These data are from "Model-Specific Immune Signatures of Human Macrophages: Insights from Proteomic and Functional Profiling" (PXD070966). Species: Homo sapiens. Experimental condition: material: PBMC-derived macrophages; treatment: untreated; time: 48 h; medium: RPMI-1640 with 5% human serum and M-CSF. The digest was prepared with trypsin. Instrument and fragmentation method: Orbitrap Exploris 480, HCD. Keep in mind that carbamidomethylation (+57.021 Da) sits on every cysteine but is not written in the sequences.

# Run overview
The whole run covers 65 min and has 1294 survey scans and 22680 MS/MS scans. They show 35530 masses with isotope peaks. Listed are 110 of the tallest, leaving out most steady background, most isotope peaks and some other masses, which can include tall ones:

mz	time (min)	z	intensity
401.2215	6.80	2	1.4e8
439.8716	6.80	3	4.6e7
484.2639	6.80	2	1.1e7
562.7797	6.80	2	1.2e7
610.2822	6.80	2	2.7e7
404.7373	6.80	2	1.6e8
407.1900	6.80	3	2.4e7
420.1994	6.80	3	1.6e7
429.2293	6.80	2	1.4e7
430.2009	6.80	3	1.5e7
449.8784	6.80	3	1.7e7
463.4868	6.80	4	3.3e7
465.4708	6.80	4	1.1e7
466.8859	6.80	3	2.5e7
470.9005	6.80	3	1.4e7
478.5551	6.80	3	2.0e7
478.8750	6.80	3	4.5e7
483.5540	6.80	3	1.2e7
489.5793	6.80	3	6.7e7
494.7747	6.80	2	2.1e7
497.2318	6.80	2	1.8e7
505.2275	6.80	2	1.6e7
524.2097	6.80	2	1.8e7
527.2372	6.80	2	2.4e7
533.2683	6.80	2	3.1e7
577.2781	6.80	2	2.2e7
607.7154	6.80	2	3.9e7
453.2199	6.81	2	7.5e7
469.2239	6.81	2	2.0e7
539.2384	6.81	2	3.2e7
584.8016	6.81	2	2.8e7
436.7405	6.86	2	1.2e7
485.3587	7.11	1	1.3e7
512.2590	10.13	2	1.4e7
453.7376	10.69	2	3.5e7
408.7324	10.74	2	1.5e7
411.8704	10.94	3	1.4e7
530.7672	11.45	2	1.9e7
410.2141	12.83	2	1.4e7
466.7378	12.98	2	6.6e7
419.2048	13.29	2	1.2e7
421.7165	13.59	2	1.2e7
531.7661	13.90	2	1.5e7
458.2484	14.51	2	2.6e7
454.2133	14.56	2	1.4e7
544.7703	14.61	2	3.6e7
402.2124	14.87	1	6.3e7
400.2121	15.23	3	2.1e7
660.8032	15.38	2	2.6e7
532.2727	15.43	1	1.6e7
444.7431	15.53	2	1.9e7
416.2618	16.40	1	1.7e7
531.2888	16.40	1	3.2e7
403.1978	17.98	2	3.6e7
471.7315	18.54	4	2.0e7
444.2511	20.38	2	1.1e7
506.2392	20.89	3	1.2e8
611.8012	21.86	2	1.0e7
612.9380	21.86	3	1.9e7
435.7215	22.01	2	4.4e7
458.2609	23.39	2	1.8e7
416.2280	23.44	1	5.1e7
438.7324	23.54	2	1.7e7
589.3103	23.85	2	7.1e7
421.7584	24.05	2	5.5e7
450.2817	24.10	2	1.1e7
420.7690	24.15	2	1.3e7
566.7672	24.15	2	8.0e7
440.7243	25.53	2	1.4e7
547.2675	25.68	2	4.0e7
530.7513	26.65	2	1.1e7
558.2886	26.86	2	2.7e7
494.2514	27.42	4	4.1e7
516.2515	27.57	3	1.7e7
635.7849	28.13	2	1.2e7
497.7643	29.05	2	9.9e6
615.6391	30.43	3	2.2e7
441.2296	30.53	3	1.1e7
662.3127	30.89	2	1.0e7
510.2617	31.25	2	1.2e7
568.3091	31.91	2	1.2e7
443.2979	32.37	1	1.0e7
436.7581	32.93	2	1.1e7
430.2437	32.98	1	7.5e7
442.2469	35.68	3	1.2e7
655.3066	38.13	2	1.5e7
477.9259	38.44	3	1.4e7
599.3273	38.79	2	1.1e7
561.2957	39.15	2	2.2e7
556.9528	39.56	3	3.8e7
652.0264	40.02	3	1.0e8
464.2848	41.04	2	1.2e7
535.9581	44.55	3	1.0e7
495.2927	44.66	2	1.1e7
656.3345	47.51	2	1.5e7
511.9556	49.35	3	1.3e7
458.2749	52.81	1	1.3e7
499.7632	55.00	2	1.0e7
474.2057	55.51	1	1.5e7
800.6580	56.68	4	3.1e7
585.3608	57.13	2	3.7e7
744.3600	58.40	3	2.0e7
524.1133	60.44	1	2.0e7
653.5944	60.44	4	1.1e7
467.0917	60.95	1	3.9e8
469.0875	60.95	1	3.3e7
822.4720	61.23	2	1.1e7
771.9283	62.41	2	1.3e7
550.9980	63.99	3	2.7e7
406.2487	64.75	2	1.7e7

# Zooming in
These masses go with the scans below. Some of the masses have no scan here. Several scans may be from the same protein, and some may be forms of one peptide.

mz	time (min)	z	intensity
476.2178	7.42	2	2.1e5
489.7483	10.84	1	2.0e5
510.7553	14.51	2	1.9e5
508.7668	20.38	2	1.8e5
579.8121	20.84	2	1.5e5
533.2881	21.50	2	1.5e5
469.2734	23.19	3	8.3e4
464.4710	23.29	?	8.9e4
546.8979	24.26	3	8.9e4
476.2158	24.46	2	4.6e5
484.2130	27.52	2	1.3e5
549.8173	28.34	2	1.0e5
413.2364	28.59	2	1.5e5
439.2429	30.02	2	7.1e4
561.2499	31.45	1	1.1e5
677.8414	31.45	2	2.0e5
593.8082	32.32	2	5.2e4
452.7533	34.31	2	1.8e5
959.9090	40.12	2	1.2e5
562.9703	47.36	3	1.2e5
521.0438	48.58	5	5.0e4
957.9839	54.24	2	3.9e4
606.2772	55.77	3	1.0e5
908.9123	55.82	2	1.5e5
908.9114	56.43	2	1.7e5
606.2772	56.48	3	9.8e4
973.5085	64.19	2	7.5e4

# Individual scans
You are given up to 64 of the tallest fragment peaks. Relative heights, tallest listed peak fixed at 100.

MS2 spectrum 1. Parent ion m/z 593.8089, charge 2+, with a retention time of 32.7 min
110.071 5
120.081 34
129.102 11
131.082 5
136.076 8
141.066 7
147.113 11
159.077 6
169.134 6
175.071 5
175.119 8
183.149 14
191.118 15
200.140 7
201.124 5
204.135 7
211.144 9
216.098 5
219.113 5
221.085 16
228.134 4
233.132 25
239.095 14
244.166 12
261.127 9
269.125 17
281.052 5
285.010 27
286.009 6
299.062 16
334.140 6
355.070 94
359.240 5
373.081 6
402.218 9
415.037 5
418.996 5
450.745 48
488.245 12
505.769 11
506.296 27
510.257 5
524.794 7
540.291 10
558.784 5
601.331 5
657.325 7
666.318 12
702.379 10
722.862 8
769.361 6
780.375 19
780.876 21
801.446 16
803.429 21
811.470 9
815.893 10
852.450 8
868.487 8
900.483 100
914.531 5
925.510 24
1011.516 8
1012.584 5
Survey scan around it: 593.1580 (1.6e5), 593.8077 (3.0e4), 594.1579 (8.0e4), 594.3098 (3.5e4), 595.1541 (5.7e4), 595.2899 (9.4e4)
Marked peaks: imm. F (120.081), y1-H2O (129.102), a2 (131.082), b2-H2O (141.066), y1 (147.113), b2 (159.077), y2 (244.166), b3-H2O (269.125), y7^2 (402.218), y8^2 (450.745), y4-H2O (488.245), y9-H2O^2 (505.769), internal PPLSD (510.257), internal PPLSDF (657.325), y7 (803.429), y8 (900.483), y9-NH3 (1011.516)
Likeliest peptide: ASQPPLSDFPK
Chance of being right: 99%
Other possibilities: nothing close
Source protein: PML-RARA-regulated adapter molecule 1 (PRAM1, Q96QH2)
Likely co-fragmented peptide: M[Oxidation]IGGPILPSER, charge 2, m/z 593.32; its peaks: y1 (175.119), b2 (261.127), y5 (601.331), y7 (811.470), y8 (868.487), y9 (925.510)

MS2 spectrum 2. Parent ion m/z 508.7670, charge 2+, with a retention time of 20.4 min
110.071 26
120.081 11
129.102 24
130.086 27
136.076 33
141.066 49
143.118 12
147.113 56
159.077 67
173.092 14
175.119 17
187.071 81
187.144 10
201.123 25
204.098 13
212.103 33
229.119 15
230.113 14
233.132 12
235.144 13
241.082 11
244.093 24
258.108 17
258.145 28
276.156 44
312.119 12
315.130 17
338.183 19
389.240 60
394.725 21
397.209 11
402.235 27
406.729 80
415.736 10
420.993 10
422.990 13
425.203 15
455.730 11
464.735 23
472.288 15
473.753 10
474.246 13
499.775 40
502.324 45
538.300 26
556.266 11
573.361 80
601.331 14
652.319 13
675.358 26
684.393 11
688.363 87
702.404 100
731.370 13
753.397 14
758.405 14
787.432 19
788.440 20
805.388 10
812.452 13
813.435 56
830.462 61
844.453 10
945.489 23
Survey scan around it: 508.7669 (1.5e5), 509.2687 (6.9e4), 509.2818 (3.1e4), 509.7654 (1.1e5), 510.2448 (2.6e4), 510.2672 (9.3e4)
Marked peaks: y1-H2O (129.102), y1-NH3 (130.086), y1 (147.113), a2 (159.077), b2 (187.071), internal QE-CO (230.113), internal DQ (244.093), internal QE (258.108), y2-H2O (258.145), y2 (276.156), b3 (315.130), y3 (389.240), y7-H2O^2 (406.729), y7^2 (415.736), y8-NH3^2 (464.735), y4 (502.324), y5 (573.361), y6-H2O (684.393), y6 (702.404), y7-H2O (812.452), y7-NH3 (813.435), y7 (830.462), y8 (945.489)
Likeliest peptide: ADQEALLEK
Chance of being right: 99%
Other possibilities: nothing close
Source protein: Equilibrative nucleoside transporter 3 (SLC29A3, Q9BZD2)

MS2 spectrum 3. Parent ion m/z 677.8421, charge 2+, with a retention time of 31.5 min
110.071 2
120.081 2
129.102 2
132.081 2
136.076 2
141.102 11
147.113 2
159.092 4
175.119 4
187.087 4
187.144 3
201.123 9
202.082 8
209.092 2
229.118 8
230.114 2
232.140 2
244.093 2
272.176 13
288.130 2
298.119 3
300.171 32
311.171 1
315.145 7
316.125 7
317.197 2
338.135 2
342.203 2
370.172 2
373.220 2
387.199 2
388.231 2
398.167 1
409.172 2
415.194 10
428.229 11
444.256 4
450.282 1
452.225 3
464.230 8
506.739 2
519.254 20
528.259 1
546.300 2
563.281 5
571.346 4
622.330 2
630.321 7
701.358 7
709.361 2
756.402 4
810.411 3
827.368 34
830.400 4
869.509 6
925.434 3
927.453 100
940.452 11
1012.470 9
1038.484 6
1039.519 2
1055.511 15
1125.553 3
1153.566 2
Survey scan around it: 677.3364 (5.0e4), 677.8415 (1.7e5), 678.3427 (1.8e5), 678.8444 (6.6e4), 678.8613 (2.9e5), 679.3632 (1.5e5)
Marked peaks: imm. W (159.092), y1 (175.119), b2 (300.171), internal WQ (315.145), y3 (373.220), b3 (428.229), y4 (444.256), y9^2 (464.230), y10-H2O^2 (519.254), y10^2 (528.259), y6 (630.321), y7 (701.358), y8 (830.400), y9 (927.453), y10-NH3 (1038.484), y10 (1055.511)
Likeliest peptide: LWQPEAGEATPR
Chance of being right: 99%
Other possibilities: nothing close
Source protein: PML-RARA-regulated adapter molecule 1 (PRAM1, Q96QH2)
Likely co-fragmented peptide: NSNVIPYDYNR, charge 2, m/z 677.82; its peaks: b2 (202.082), b3 (316.125), b4 (415.194), y3 (452.225), y6 (827.368), y7 (940.452), y8 (1039.519), y9 (1153.566)

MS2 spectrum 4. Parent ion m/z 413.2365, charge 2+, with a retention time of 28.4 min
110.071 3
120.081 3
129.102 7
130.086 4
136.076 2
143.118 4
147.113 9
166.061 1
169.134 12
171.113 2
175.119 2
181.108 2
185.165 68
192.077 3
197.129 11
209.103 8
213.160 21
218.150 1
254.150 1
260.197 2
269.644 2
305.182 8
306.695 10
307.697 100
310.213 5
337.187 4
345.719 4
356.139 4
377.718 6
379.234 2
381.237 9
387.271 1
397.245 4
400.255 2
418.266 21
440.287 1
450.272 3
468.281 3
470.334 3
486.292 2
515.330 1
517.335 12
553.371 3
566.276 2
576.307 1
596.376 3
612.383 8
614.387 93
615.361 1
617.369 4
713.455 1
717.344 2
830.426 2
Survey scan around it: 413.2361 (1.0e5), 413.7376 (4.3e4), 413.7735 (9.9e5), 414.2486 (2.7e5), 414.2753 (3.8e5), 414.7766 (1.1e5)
Marked peaks: imm. H (110.071), y1-H2O (129.102), y1-NH3 (130.086), y1 (147.113), a2 (181.108), b2 (209.103), y2 (260.197), y6-CH4SO^2 (345.719), b3 (356.139), y6^2 (377.718), parent-CH4SO^2 (381.237), y4 (470.334), y5-CH4SO (553.371), b5 (566.276), b6-CH4SO (615.361), y5 (617.369)
Likeliest peptide: AHM[Oxidation]PLLK
Chance of being right: 80%
Other possibilities: nothing close
Source protein: Sterol 26-hydroxylase, mitochondrial (CYP27A1, Q02318), if the peptide is right

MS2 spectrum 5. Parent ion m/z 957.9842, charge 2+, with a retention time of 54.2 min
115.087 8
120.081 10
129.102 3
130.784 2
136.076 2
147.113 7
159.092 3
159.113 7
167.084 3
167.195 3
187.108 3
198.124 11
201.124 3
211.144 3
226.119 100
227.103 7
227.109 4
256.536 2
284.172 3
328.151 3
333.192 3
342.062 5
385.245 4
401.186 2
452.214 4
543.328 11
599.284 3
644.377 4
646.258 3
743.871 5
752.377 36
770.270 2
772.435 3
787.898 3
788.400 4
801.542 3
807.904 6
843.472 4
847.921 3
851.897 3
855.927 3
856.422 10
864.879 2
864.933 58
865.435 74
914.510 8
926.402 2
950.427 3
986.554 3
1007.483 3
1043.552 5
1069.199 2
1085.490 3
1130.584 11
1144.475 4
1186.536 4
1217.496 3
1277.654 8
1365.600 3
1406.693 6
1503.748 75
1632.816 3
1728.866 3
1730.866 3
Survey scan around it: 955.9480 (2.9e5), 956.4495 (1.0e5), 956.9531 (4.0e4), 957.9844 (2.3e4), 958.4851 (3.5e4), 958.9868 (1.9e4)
Marked peaks: imm. F (120.081), y1-H2O (129.102), y1 (147.113), imm. W (159.092), a2 (159.113), b2 (187.108), internal PQ-CO (198.124), internal PL (211.144), internal PQ (226.119), internal PE (227.103), y2 (333.192), internal PQPE (452.214), y4 (543.328), internal PQPEF (599.284), y5 (644.377), y13-NH3^2 (743.871), y13^2 (752.377), y6 (772.435), y7 (843.472), y15-H2O^2 (855.927), y15-NH3^2 (856.422), y15^2 (864.933), y15^2 M+1 (865.435), y8 (914.510), y9 (1043.552), y10 (1130.584), y11 (1277.654), y12 (1406.693), y13 (1503.748), y15 (1728.866)
Likeliest peptide: SVPQPEFSEAAQTPLWK
Chance of being right: 99%
Other possibilities: nothing close
Source protein: PML-RARA-regulated adapter molecule 1 (PRAM1, Q96QH2)

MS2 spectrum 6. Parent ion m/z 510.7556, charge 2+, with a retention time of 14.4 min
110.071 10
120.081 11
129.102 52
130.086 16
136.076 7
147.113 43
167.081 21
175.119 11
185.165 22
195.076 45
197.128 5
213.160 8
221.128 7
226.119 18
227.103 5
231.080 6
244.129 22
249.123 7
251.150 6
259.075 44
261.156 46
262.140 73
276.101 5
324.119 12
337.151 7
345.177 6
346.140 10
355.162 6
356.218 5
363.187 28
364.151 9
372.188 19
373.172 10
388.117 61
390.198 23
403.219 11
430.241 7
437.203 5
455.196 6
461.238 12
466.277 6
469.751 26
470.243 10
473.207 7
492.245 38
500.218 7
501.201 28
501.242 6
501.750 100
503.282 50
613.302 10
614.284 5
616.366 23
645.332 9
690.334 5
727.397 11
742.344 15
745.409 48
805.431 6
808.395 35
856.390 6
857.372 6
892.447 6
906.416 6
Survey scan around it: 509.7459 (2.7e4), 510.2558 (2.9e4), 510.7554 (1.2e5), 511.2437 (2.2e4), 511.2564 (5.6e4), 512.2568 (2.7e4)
Marked peaks: y1-H2O (129.102), y1-NH3 (130.086), y1 (147.113), y2-NH3 (244.129), b2-NH3 (259.075), y2 (261.156), b2 (276.101), internal ELL (356.218), y3-H2O (372.188), y3-NH3 (373.172), b3-NH3 (388.117), y3 (390.198), b4-H2O (500.218), b4-NH3 (501.201), parent-H2O^2 (501.750), y4 (503.282), b5-H2O (613.302), b5-NH3 (614.284), y5 (616.366), y6-H2O (727.397), b6-H2O (742.344), y6 (745.409), b7-H2O (856.390), b7-NH3 (857.372), y7 (892.447)
Likeliest peptide: QM[Oxidation]ELLENK
Chance of being right: 99%
Other possibilities: nothing close
Source protein: Protein HTATIP2 (HTATIP2, Q9BUP3)

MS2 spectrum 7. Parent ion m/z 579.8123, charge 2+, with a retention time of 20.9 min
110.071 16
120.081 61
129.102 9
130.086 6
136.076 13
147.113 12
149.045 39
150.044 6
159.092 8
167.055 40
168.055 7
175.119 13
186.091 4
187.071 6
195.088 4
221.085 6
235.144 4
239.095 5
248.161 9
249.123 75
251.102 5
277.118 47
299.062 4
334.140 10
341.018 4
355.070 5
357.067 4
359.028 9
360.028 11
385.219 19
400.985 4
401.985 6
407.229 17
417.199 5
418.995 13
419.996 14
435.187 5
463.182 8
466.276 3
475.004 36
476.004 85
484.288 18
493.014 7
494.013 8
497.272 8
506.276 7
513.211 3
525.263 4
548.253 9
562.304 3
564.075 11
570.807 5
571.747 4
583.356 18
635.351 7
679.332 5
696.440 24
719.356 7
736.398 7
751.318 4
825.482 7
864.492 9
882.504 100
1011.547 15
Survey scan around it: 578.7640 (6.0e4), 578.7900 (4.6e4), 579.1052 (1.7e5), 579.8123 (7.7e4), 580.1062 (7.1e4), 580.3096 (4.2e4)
Marked peaks: imm. H (110.071), imm. F (120.081), y1-H2O (129.102), y1-NH3 (130.086), y1 (147.113), internal EG (187.071), y2 (248.161), a2 (249.123), b2 (277.118), b3 (334.140), y3 (385.219), a4 (435.187), b4 (463.182), y4-H2O (466.276), y4 (484.288), y9-H2O^2 (497.272), y9^2 (506.276), parent-H2O^2 (570.807), y5 (583.356), y6 (696.440), y7 (825.482), y8-H2O (864.492), y8 (882.504), y9 (1011.547)
Likeliest peptide: FEGEIVVHTK
Chance of being right: 99%
Other possibilities: nothing close
Source protein: PML-RARA-regulated adapter molecule 1 (PRAM1, Q96QH2)

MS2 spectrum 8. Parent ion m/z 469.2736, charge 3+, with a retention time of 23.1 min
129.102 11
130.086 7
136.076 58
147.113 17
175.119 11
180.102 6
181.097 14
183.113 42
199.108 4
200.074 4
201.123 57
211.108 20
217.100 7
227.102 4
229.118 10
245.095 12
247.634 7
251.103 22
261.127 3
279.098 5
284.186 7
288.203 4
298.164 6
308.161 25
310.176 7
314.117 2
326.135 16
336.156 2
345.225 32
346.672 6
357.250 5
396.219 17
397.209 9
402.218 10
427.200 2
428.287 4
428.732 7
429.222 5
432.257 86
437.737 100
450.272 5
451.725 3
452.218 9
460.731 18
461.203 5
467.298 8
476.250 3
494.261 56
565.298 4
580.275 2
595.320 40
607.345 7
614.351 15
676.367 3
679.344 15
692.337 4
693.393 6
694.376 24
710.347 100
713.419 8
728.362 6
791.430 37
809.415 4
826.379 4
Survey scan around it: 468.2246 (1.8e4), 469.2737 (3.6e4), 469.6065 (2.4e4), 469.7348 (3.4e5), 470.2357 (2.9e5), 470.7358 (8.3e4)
Marked peaks: y1-H2O (129.102), y1-NH3 (130.086), y1 (147.113), y3 (357.250), y4 (428.287), b4-NH3 (450.272), b4 (467.298), b11-NH3^2 (565.298), y6 (614.351), b6-NH3 (676.367), b6 (693.393), y7 (713.419)
Likeliest peptide: KPLQPEVGEAPLK
Chance of being right: 90%
Other possibilities: nothing close
Source protein: PML-RARA-regulated adapter molecule 1 (PRAM1, Q96QH2)

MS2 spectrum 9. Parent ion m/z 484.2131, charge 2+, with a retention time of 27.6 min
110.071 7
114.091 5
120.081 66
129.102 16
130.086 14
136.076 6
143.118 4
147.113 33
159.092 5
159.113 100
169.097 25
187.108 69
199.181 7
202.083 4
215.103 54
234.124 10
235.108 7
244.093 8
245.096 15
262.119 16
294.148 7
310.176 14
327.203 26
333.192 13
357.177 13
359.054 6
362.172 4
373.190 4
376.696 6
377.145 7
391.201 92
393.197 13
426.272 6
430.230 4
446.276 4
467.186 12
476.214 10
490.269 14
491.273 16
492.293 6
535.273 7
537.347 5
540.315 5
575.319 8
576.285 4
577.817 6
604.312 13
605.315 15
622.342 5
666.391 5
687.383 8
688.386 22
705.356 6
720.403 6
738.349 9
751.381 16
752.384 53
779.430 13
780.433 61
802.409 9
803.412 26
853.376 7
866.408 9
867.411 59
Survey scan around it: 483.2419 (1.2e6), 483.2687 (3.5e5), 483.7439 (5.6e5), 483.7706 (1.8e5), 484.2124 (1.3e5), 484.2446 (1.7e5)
Marked peaks: y1-H2O (129.102), y1-NH3 (130.086), y1 (147.113), imm. W (159.092), a2 (202.083), y2 (333.192), y3 (446.276), y4 (575.319), y5 (738.349), y6 (853.376)
Likeliest peptide: NDM[Dioxidation]ELWK
Chance of being right: 40%
Other possibilities: nothing close
Source protein: Sterol 26-hydroxylase, mitochondrial (CYP27A1, Q02318), if the peptide is right

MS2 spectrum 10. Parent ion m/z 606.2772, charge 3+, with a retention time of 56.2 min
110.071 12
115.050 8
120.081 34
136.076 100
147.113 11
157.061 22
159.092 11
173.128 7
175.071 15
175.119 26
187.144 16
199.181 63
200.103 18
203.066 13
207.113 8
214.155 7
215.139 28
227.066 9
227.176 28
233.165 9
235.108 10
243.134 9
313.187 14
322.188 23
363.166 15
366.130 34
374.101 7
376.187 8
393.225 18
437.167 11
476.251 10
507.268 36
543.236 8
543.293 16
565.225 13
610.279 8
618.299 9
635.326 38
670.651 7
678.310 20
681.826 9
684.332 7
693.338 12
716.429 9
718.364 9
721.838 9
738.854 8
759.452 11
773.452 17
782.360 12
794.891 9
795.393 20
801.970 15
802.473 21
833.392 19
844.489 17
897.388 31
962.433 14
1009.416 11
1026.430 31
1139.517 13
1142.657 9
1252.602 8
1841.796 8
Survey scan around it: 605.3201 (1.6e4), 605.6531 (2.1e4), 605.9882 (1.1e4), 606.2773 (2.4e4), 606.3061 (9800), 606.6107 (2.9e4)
Marked peaks: imm. F (120.081), imm. Y (136.076), a2 (175.071), y1 (175.119), internal LL-CO (199.181), internal AQ (200.103), b2 (203.066), internal YA-CO (207.113), internal LE-CO (215.139), internal LL (227.176), internal YA (235.108), internal LE (243.134), internal AQL (313.187), y2 (322.188), internal YAQ (363.166), b3 (366.130), y3 (393.225), b4 (437.167), internal YAQL (476.251), y4 (507.268), b5 (565.225), y5-NH3 (618.299), y5 (635.326), b6 (678.310), y11-H2O^2 (681.826), y6-CH4SO (718.364), y6 (782.360), y7-CH4SO (833.392), y7 (897.388), y8-CH4SO (962.433), y8 (1026.430), y9 (1139.517), y10 (1252.602)
Likeliest peptide: SDYAQLLEDM[Oxidation]QNAFR
Chance of being right: 99%
Other possibilities: nothing close
Source protein: V-type proton ATPase catalytic subunit A (ATP6V1A, P38606)

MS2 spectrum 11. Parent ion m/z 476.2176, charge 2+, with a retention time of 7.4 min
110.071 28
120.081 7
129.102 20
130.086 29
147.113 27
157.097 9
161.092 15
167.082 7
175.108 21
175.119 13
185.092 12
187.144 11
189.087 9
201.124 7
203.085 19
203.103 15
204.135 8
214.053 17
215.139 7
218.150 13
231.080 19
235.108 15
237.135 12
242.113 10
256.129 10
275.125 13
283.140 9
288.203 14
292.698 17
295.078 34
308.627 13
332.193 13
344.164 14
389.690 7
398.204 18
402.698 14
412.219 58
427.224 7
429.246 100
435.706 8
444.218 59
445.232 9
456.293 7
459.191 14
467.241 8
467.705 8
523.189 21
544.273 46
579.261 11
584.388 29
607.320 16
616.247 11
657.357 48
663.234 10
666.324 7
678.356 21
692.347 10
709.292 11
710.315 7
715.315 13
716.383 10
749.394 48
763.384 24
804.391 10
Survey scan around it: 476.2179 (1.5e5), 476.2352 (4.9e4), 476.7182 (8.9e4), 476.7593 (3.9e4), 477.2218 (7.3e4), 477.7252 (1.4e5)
Marked peaks: y1-H2O (129.102), y1-NH3 (130.086), y1 (147.113), y2-NH3 (201.124), y2 (218.150), b2-CH4SO (231.080), internal PNA (283.140), b2 (295.078), y3 (332.193), b3-CH4SO (344.164), y7^2 (402.698), y4-NH3 (412.219), y4 (429.246), parent-CH4SO^2 (444.218), b4-CH4SO (459.191), parent-NH3^2 (467.705), b4 (523.189), y5 (544.273), y6 (657.357), y7 (804.391)
Likeliest peptide: M[Oxidation]M[Oxidation]IDPNAK
Chance of being right: 99%
Other possibilities: nothing close
Source protein: PML-RARA-regulated adapter molecule 1 (PRAM1, Q96QH2)

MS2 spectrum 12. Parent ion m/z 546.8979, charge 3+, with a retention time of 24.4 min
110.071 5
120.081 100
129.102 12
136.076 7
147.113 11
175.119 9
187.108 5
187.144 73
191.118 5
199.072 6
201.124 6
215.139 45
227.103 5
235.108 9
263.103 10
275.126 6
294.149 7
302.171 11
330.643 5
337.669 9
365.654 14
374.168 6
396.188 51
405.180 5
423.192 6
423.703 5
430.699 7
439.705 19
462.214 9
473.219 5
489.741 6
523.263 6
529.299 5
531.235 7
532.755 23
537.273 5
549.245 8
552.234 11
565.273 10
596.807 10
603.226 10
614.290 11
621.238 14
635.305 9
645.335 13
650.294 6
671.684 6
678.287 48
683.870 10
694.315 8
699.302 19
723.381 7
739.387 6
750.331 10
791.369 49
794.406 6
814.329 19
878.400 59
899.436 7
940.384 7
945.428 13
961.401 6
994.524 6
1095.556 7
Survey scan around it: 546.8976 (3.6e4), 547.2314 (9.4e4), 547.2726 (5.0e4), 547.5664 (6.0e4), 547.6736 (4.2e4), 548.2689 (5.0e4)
Marked peaks: imm. F (120.081), y1-H2O (129.102), y1 (147.113), b5^2 (275.126), y2 (294.149), b6-H2O^2 (330.643), y3-H2O (405.180), y3 (423.192), b4 (462.214), b5-H2O (531.235), b5 (549.245), y4 (552.234), b6-CH4SO (614.290), y5-CH4SO (635.305), a6 (650.294), b6 (678.287), y5 (699.302), y6-CH4SO (750.331), y6 (814.329), b8 (940.384), y7 (961.401)
Likeliest peptide: RM[Oxidation]TGSEFDFEEM[Oxidation]K
Chance of being right: 99%
Other possibilities: nothing close
Source protein: Rab GDP dissociation inhibitor beta (GDI2, P50395)
Likely co-fragmented peptide: TLSPEFNER, charge 2, m/z 546.77; its peaks: y1 (175.119), b2 (215.139), b3 (302.171), y4 (565.273), y5 (694.315), y6 (791.369), y7 (878.400)

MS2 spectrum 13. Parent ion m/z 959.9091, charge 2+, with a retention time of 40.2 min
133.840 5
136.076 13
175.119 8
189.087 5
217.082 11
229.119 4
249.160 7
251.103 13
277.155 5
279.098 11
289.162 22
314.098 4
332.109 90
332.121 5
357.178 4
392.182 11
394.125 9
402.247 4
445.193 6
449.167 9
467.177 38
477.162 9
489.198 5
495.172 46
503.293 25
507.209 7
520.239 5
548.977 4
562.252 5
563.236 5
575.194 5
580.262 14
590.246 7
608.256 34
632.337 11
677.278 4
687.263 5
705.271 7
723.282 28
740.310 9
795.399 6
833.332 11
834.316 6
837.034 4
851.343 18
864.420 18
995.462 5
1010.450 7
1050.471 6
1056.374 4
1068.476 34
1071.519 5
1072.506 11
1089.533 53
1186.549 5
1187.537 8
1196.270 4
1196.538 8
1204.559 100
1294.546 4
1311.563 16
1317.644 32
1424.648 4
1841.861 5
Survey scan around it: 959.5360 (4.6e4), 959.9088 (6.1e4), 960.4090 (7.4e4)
Marked peaks: imm. Y (136.076), y1 (175.119), a2 (189.087), b2 (217.082), internal LD (229.119), internal YL-CO (249.160), internal DY-CO (251.103), internal YL (277.155), internal DY (279.098), y2 (289.162), b3-H2O (314.098), b3 (332.109), internal LDQ (357.178), internal DYL (392.182), internal DDY (394.125), y3 (402.247), a4 (467.177), b4-H2O (477.162), b4 (495.172), y4 (503.293), internal DDYL (507.209), internal YLDQ (520.239), a5 (580.262), b5-H2O (590.246), b5 (608.256), y5 (632.337), b6-H2O (705.271), b6 (723.282), y6 (795.399), b7-H2O (833.332), b7-NH3 (834.316), b7 (851.343), y8-H2O (1050.471), y8 (1068.476), y9 (1196.538), y10-NH3 (1294.546), y10 (1311.563), y11 (1424.648)
Likeliest peptide: TDDYLDQP[Oxidation]CYETINR
Chance of being right: 90%
Other possibilities: nothing close
Source protein: Rab GDP dissociation inhibitor beta (GDI2, P50395)

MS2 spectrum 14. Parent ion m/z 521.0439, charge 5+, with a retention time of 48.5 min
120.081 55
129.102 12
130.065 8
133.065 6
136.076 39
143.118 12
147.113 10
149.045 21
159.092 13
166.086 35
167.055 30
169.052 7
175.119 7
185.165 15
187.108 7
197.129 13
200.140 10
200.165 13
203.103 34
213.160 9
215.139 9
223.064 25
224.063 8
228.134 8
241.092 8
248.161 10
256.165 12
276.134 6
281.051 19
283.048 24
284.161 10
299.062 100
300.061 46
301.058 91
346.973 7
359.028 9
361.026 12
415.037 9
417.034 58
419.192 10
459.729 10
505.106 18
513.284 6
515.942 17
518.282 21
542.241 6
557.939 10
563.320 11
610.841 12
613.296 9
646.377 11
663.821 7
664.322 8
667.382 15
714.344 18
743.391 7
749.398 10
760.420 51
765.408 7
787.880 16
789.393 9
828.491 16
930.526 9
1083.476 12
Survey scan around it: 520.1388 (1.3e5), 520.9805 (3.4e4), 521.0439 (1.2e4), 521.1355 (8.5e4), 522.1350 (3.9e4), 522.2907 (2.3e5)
Marked peaks: imm. F (120.081), imm. Y (136.076), imm. W (159.092), y1 (175.119), y13^3 (557.939), y9^2 (613.296), y10^2 (663.821), y10^2 M+1 (664.322), y11^2 (714.344), y5 (765.408), y12^2 (787.880)
Likeliest peptide: DQHDLTYGPFTTEGHHWYQLR
Chance of being right: 90%
Other possibilities: nothing close
Source protein: Sterol 26-hydroxylase, mitochondrial (CYP27A1, Q02318)

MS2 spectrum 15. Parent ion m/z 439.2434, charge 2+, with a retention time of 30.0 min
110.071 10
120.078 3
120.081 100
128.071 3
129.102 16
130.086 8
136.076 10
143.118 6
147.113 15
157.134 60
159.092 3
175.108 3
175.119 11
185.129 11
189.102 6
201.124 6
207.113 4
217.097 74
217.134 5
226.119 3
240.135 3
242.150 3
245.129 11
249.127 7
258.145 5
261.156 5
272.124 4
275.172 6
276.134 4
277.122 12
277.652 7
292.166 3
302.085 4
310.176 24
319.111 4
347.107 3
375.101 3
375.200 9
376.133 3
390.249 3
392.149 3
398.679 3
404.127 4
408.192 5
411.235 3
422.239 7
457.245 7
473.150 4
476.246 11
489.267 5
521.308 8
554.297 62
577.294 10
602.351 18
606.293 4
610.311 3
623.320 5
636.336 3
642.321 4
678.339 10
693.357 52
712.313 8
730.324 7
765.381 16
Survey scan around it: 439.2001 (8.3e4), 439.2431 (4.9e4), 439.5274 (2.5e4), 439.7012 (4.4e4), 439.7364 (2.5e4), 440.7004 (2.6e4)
Marked peaks: imm. F (120.081), y1-H2O (129.102), y1-NH3 (130.086), y1 (147.113), a2 (157.134), b2 (185.129), b3 (242.150), y2-NH3 (258.145), y4^2 (261.156), internal GDV (272.124), y2 (275.172), y3 (422.239), y4 (521.308), y5 (636.336), y6 (693.357)
Likeliest peptide: AIGDVFQK
Chance of being right: 99%
Other possibilities: nothing close
Source protein: Protein phosphatase 1F (PPM1F, P49593)

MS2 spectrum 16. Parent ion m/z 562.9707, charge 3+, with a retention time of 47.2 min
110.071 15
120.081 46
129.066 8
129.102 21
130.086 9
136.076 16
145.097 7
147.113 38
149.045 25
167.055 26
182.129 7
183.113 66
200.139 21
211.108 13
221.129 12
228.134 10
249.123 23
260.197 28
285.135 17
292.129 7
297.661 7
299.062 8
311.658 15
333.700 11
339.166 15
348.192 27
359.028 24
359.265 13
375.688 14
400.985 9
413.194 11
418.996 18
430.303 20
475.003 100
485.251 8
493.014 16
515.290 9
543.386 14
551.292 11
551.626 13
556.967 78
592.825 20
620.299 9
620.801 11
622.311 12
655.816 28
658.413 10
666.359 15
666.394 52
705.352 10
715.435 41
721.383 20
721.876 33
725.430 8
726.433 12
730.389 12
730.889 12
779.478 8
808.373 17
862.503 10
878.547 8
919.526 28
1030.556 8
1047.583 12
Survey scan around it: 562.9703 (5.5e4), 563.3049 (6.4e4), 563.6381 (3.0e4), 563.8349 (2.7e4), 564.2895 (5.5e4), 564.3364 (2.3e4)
Marked peaks: imm. H (110.071), imm. F (120.081), y1-H2O (129.102), y1-NH3 (130.086), y1 (147.113), a2 (200.139), b2-NH3 (211.108), b2 (228.134), y2 (260.197), internal FH (285.135), b5-H2O^2 (311.658), b3-NH3 (339.166), y3 (359.265), b6-H2O^2 (375.688), internal QFH (413.194), y4 (430.303), b4-H2O (485.251), y10-H2O^2 (515.290), y5 (543.386), parent-H2O^3 (556.967), y11^2 (592.825), b11-H2O^2 (620.299), b11-H2O^2 M+1 (620.801), b5-H2O (622.311), b12-H2O^2 (655.816), y6 (658.413), y12^2 (666.359), b13-H2O^2 (705.352), y7 (715.435), y13-H2O^2 (721.383), y13-NH3^2 (721.876), y13^2 (730.389), y13^2 M+1 (730.889), b7-NH3 (808.373), y8 (862.503), y9 (919.526), y10-NH3 (1030.556), y10 (1047.583)
Likeliest peptide: QVQFHQGFGDLAVLK
Chance of being right: 99%
Other possibilities: nothing close
Source protein: Unconventional myosin-Ie (MYO1E, Q12965)

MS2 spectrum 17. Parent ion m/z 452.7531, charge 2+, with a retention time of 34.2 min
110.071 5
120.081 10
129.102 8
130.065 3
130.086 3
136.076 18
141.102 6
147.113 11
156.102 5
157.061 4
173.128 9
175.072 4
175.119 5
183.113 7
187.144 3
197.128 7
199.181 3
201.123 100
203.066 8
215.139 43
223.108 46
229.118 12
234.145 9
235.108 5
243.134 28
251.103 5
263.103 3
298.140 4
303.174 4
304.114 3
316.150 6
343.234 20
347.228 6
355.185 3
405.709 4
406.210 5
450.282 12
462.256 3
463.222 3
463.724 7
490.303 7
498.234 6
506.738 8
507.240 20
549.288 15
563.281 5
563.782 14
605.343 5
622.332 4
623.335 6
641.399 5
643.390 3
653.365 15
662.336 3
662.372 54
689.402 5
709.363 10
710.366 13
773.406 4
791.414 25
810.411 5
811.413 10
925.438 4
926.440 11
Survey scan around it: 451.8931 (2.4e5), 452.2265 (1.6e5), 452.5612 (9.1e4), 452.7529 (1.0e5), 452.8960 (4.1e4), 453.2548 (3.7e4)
Marked peaks: y1-H2O (129.102), y1-NH3 (130.086), y1 (147.113), a2 (215.139), y2 (234.145), b2 (243.134), internal LSD-H2O (298.140), internal LSD (316.150), y3 (347.228), y4 (462.256), y5 (549.288), y6 (662.372), y7-H2O (773.406), y7 (791.414)
Likeliest peptide: LELSDLSK
Chance of being right: 99%
Other possibilities: nothing close
Source protein: PML-RARA-regulated adapter molecule 1 (PRAM1, Q96QH2)
Likely co-fragmented peptide: DIISDTSGDFRK, charge 3, m/z 451.89; its peaks: b2 (229.118), y3 (450.282), y5 (622.332), y6 (709.363), y7 (810.411), y8 (925.438)

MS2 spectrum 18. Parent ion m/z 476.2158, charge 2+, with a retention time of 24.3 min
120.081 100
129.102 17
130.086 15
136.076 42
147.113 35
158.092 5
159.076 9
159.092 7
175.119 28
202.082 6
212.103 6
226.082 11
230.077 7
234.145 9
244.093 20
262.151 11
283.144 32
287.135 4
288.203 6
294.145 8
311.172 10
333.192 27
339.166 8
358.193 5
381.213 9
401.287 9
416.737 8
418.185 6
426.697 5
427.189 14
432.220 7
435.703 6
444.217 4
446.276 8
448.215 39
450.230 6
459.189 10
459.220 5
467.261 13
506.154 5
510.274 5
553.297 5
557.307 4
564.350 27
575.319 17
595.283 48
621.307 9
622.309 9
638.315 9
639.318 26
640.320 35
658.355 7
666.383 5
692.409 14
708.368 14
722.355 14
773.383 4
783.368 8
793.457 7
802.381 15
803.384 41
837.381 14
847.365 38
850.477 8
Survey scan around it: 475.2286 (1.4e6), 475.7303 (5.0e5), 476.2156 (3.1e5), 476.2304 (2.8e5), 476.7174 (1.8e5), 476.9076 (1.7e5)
Marked peaks: y1-H2O (129.102), y1-NH3 (130.086), y1 (147.113), imm. W (159.092), a2 (202.082), b2 (230.077), y2 (333.192), parent-CH4SO^2 (444.217), y3 (446.276), b4 (506.154), y4-H2O (557.307), y4 (575.319), y5-CH4SO (658.355), y5 (722.355), y6-CH4SO (773.383), y6 (837.381)
Likeliest peptide: NDM[Oxidation]ELWK
Chance of being right: 99%
Other possibilities: nothing close
Source protein: Sterol 26-hydroxylase, mitochondrial (CYP27A1, Q02318)

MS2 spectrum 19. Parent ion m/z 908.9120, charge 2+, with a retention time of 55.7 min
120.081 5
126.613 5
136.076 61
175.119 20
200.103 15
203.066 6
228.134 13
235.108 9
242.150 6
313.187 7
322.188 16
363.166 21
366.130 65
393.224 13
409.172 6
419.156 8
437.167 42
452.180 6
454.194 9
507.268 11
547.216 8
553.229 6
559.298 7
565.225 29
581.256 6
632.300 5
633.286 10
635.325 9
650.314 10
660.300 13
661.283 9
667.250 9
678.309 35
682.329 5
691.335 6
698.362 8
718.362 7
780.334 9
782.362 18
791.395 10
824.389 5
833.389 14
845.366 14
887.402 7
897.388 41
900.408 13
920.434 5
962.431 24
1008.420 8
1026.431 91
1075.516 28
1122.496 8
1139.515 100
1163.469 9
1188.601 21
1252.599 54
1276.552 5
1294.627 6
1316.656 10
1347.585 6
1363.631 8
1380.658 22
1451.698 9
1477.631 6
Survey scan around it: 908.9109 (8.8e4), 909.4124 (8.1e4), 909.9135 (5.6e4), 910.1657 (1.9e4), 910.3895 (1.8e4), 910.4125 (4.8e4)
Same neutral mass as scan 10, at another charge. Recurring here: that scan's y3, y4, y5, y6, y7, y8, y9 and y10.
Marked peaks: imm. F (120.081), imm. Y (136.076), y1 (175.119), internal AQ (200.103), b2 (203.066), internal YA (235.108), internal QL (242.150), internal AQL (313.187), y2 (322.188), internal YAQ (363.166), b3 (366.130), y3 (393.224), a4 (409.172), b4-H2O (419.156), b4 (437.167), y4 (507.268), b5-H2O (547.216), b5 (565.225), y5 (635.325), a6 (650.314), b6-H2O (660.300), b6-NH3 (661.283), b6 (678.309), y6-CH4SO (718.362), y6 (782.362), b7 (791.395), y7-CH4SO (833.389), y7 (897.388), b8 (920.434), y8-CH4SO (962.431), y8-H2O (1008.420), y8 (1026.431), y9-CH4SO (1075.516), y9-NH3 (1122.496), y9 (1139.515), y10-CH4SO (1188.601), y10 (1252.599), y11-CH4SO (1316.656), y11-NH3 (1363.631), y11 (1380.658), y12 (1451.698), b13-H2O (1477.631)
Likeliest peptide: SDYAQLLEDM[Oxidation]QNAFR
Chance of being right: 99%
Other possibilities: nothing close
Source protein: V-type proton ATPase catalytic subunit A (ATP6V1A, P38606)

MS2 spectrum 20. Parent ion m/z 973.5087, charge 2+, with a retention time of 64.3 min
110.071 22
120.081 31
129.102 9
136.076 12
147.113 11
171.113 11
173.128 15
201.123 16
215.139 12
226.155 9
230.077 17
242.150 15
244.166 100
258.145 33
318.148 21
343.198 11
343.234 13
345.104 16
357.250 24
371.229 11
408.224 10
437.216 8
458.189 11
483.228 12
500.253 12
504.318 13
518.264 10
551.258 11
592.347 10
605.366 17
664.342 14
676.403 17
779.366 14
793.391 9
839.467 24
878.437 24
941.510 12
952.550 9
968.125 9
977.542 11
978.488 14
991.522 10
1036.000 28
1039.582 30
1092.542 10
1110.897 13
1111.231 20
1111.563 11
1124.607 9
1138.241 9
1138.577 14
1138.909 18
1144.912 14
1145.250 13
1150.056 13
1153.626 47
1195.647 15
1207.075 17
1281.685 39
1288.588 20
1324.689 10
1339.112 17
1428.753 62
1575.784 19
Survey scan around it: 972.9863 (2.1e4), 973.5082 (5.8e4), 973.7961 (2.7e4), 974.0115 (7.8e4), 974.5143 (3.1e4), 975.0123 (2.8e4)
Marked peaks: imm. F (120.081), y1-H2O (129.102), imm. Y (136.076), y1 (147.113), internal IG (171.113), a2 (173.128), b2 (201.123), y2-H2O (226.155), y2 (244.166), b3 (258.145), internal GLM[Oxidation] (318.148), a4 (343.234), y3 (357.250), b4 (371.229), internal YATF (483.228), b5-H2O (500.253), y4 (504.318), b5 (518.264), y5 (605.366), y6 (676.403), b7 (793.391), y7 (839.467), parent-CH4SO^2 (941.510), y8 (952.550), y9 (1039.582), y10 (1153.626), y11 (1281.685), y12 (1428.753), y13 (1575.784)
Likeliest peptide: SIGLM[Oxidation]FQNSLYATFLPK
Chance of being right: 99%
Other possibilities: nothing close
Source protein: Sterol 26-hydroxylase, mitochondrial (CYP27A1, Q02318)

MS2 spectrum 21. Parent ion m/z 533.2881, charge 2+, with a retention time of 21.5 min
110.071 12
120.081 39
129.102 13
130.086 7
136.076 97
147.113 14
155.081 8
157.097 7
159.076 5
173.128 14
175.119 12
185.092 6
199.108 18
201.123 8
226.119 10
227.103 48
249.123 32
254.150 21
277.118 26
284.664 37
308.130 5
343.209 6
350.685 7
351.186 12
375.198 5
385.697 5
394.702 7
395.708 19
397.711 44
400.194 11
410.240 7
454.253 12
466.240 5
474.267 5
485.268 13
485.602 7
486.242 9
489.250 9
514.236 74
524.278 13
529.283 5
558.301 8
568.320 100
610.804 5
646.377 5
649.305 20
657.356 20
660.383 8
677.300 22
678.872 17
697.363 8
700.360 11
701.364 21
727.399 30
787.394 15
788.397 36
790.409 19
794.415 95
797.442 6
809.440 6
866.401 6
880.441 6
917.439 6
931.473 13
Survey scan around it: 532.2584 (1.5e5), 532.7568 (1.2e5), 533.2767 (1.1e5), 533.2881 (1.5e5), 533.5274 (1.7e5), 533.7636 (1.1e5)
Marked peaks: b2 (159.076), y1 (175.119), internal PGA (226.119), b3-H2O (254.150), y6^2 (284.664), y3 (343.209), y8^2 (397.711), y9^2 (454.253), parent-H2O^2 (524.278), y6 (568.320), y7 (697.363), y8 (794.415)
Likeliest peptide: ASLPEPGAPAR
Chance of being right: 99%
Other possibilities: nothing close
Source protein: PML-RARA-regulated adapter molecule 1 (PRAM1, Q96QH2)
Likely co-fragmented peptide: RDQNYPGAIAIHHPNVAEK, charge 4, m/z 533.28; its peaks: y1 (147.113), b3 (400.194), b4 (514.236), y6 (657.356), b5 (677.300), y8 (931.473)

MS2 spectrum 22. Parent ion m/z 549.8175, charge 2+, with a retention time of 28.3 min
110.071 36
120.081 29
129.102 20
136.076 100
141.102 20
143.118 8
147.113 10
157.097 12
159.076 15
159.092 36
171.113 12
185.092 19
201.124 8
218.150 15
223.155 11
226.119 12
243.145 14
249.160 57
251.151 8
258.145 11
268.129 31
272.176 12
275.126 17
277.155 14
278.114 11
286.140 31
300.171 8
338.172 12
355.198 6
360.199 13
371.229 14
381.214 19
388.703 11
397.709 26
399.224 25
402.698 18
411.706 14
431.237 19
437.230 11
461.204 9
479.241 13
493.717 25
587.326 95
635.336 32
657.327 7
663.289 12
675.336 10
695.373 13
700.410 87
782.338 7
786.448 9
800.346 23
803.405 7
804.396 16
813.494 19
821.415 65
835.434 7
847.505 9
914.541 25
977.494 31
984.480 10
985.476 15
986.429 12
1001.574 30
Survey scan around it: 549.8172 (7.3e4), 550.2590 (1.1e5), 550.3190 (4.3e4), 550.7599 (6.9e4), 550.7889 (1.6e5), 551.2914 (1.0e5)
Marked peaks: a2 (157.097), b2 (185.092), a3 (258.145), b3-H2O (268.129), b3 (286.140), y4 (360.199), a4 (371.229), b4-H2O (381.214), b4 (399.224), y5 (431.237), y7 (587.326), y8 (700.410), y9 (813.494), y10 (914.541), y11 (1001.574)
Likeliest peptide: PSTIIGVAGAGR
Chance of being right: 99%
Other possibilities: nothing close
Source protein: NAD-dependent malic enzyme, mitochondrial (ME2, P23368)

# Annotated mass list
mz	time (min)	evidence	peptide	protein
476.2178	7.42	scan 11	M[Oxidation]M[Oxidation]IDPNAK	PRAM1
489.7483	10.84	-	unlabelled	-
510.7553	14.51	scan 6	QM[Oxidation]ELLENK	HTATIP2
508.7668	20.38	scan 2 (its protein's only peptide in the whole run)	ADQEALLEK	SLC29A3 (rests on one peptide)
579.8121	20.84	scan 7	FEGEIVVHTK	PRAM1
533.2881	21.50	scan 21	ASLPEPGAPAR	PRAM1
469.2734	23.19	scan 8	KPLQPEVGEAPLK	PRAM1
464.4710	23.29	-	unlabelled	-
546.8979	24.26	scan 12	RM[Oxidation]TGSEFDFEEM[Oxidation]K	GDI2
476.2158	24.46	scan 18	NDM[Oxidation]ELWK	CYP27A1
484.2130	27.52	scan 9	NDM[Dioxidation]ELWK (only a guess)	CYP27A1, if the peptide is right
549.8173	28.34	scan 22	PSTIIGVAGAGR	ME2
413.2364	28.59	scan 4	AHM[Oxidation]PLLK (uncertain)	CYP27A1, if the peptide is right
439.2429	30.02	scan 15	AIGDVFQK	PPM1F
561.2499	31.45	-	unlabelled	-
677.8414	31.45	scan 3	LWQPEAGEATPR	PRAM1
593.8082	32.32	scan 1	ASQPPLSDFPK	PRAM1
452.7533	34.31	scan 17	LELSDLSK	PRAM1
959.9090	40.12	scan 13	TDDYLDQP[Oxidation]CYETINR	GDI2
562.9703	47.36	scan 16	QVQFHQGFGDLAVLK	MYO1E
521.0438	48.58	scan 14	DQHDLTYGPFTTEGHHWYQLR	CYP27A1
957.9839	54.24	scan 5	SVPQPEFSEAAQTPLWK	PRAM1
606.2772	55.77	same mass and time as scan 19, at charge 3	SDYAQLLEDM[Oxidation]QNAFR	ATP6V1A
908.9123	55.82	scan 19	SDYAQLLEDM[Oxidation]QNAFR	ATP6V1A
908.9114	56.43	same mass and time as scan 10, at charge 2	SDYAQLLEDM[Oxidation]QNAFR	ATP6V1A
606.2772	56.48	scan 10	SDYAQLLEDM[Oxidation]QNAFR	ATP6V1A
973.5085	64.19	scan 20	SIGLM[Oxidation]FQNSLYATFLPK	CYP27A1

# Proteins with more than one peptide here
- Scans 1, 3, 5, 7, 8, 11, 17 and 21: 8 peptides of PML-RARA-regulated adapter molecule 1 (PRAM1, Q96QH2). These scans cover residues 122-129, 142-165, 192-203, 240-256, 273-283 and 582-599 of its 670 residues.
- Scans 12 and 13: 2 peptides of Rab GDP dissociation inhibitor beta (GDI2, P50395). These scans cover residues 194-208 and 423-435 of its 445 residues.
- Scans 14, 18 and 20: 3 peptides of Sterol 26-hydroxylase, mitochondrial (CYP27A1, Q02318). These scans cover residues 128-134, 138-158 and 243-259 of its 531 residues. Scans 4 and 9 may belong here too.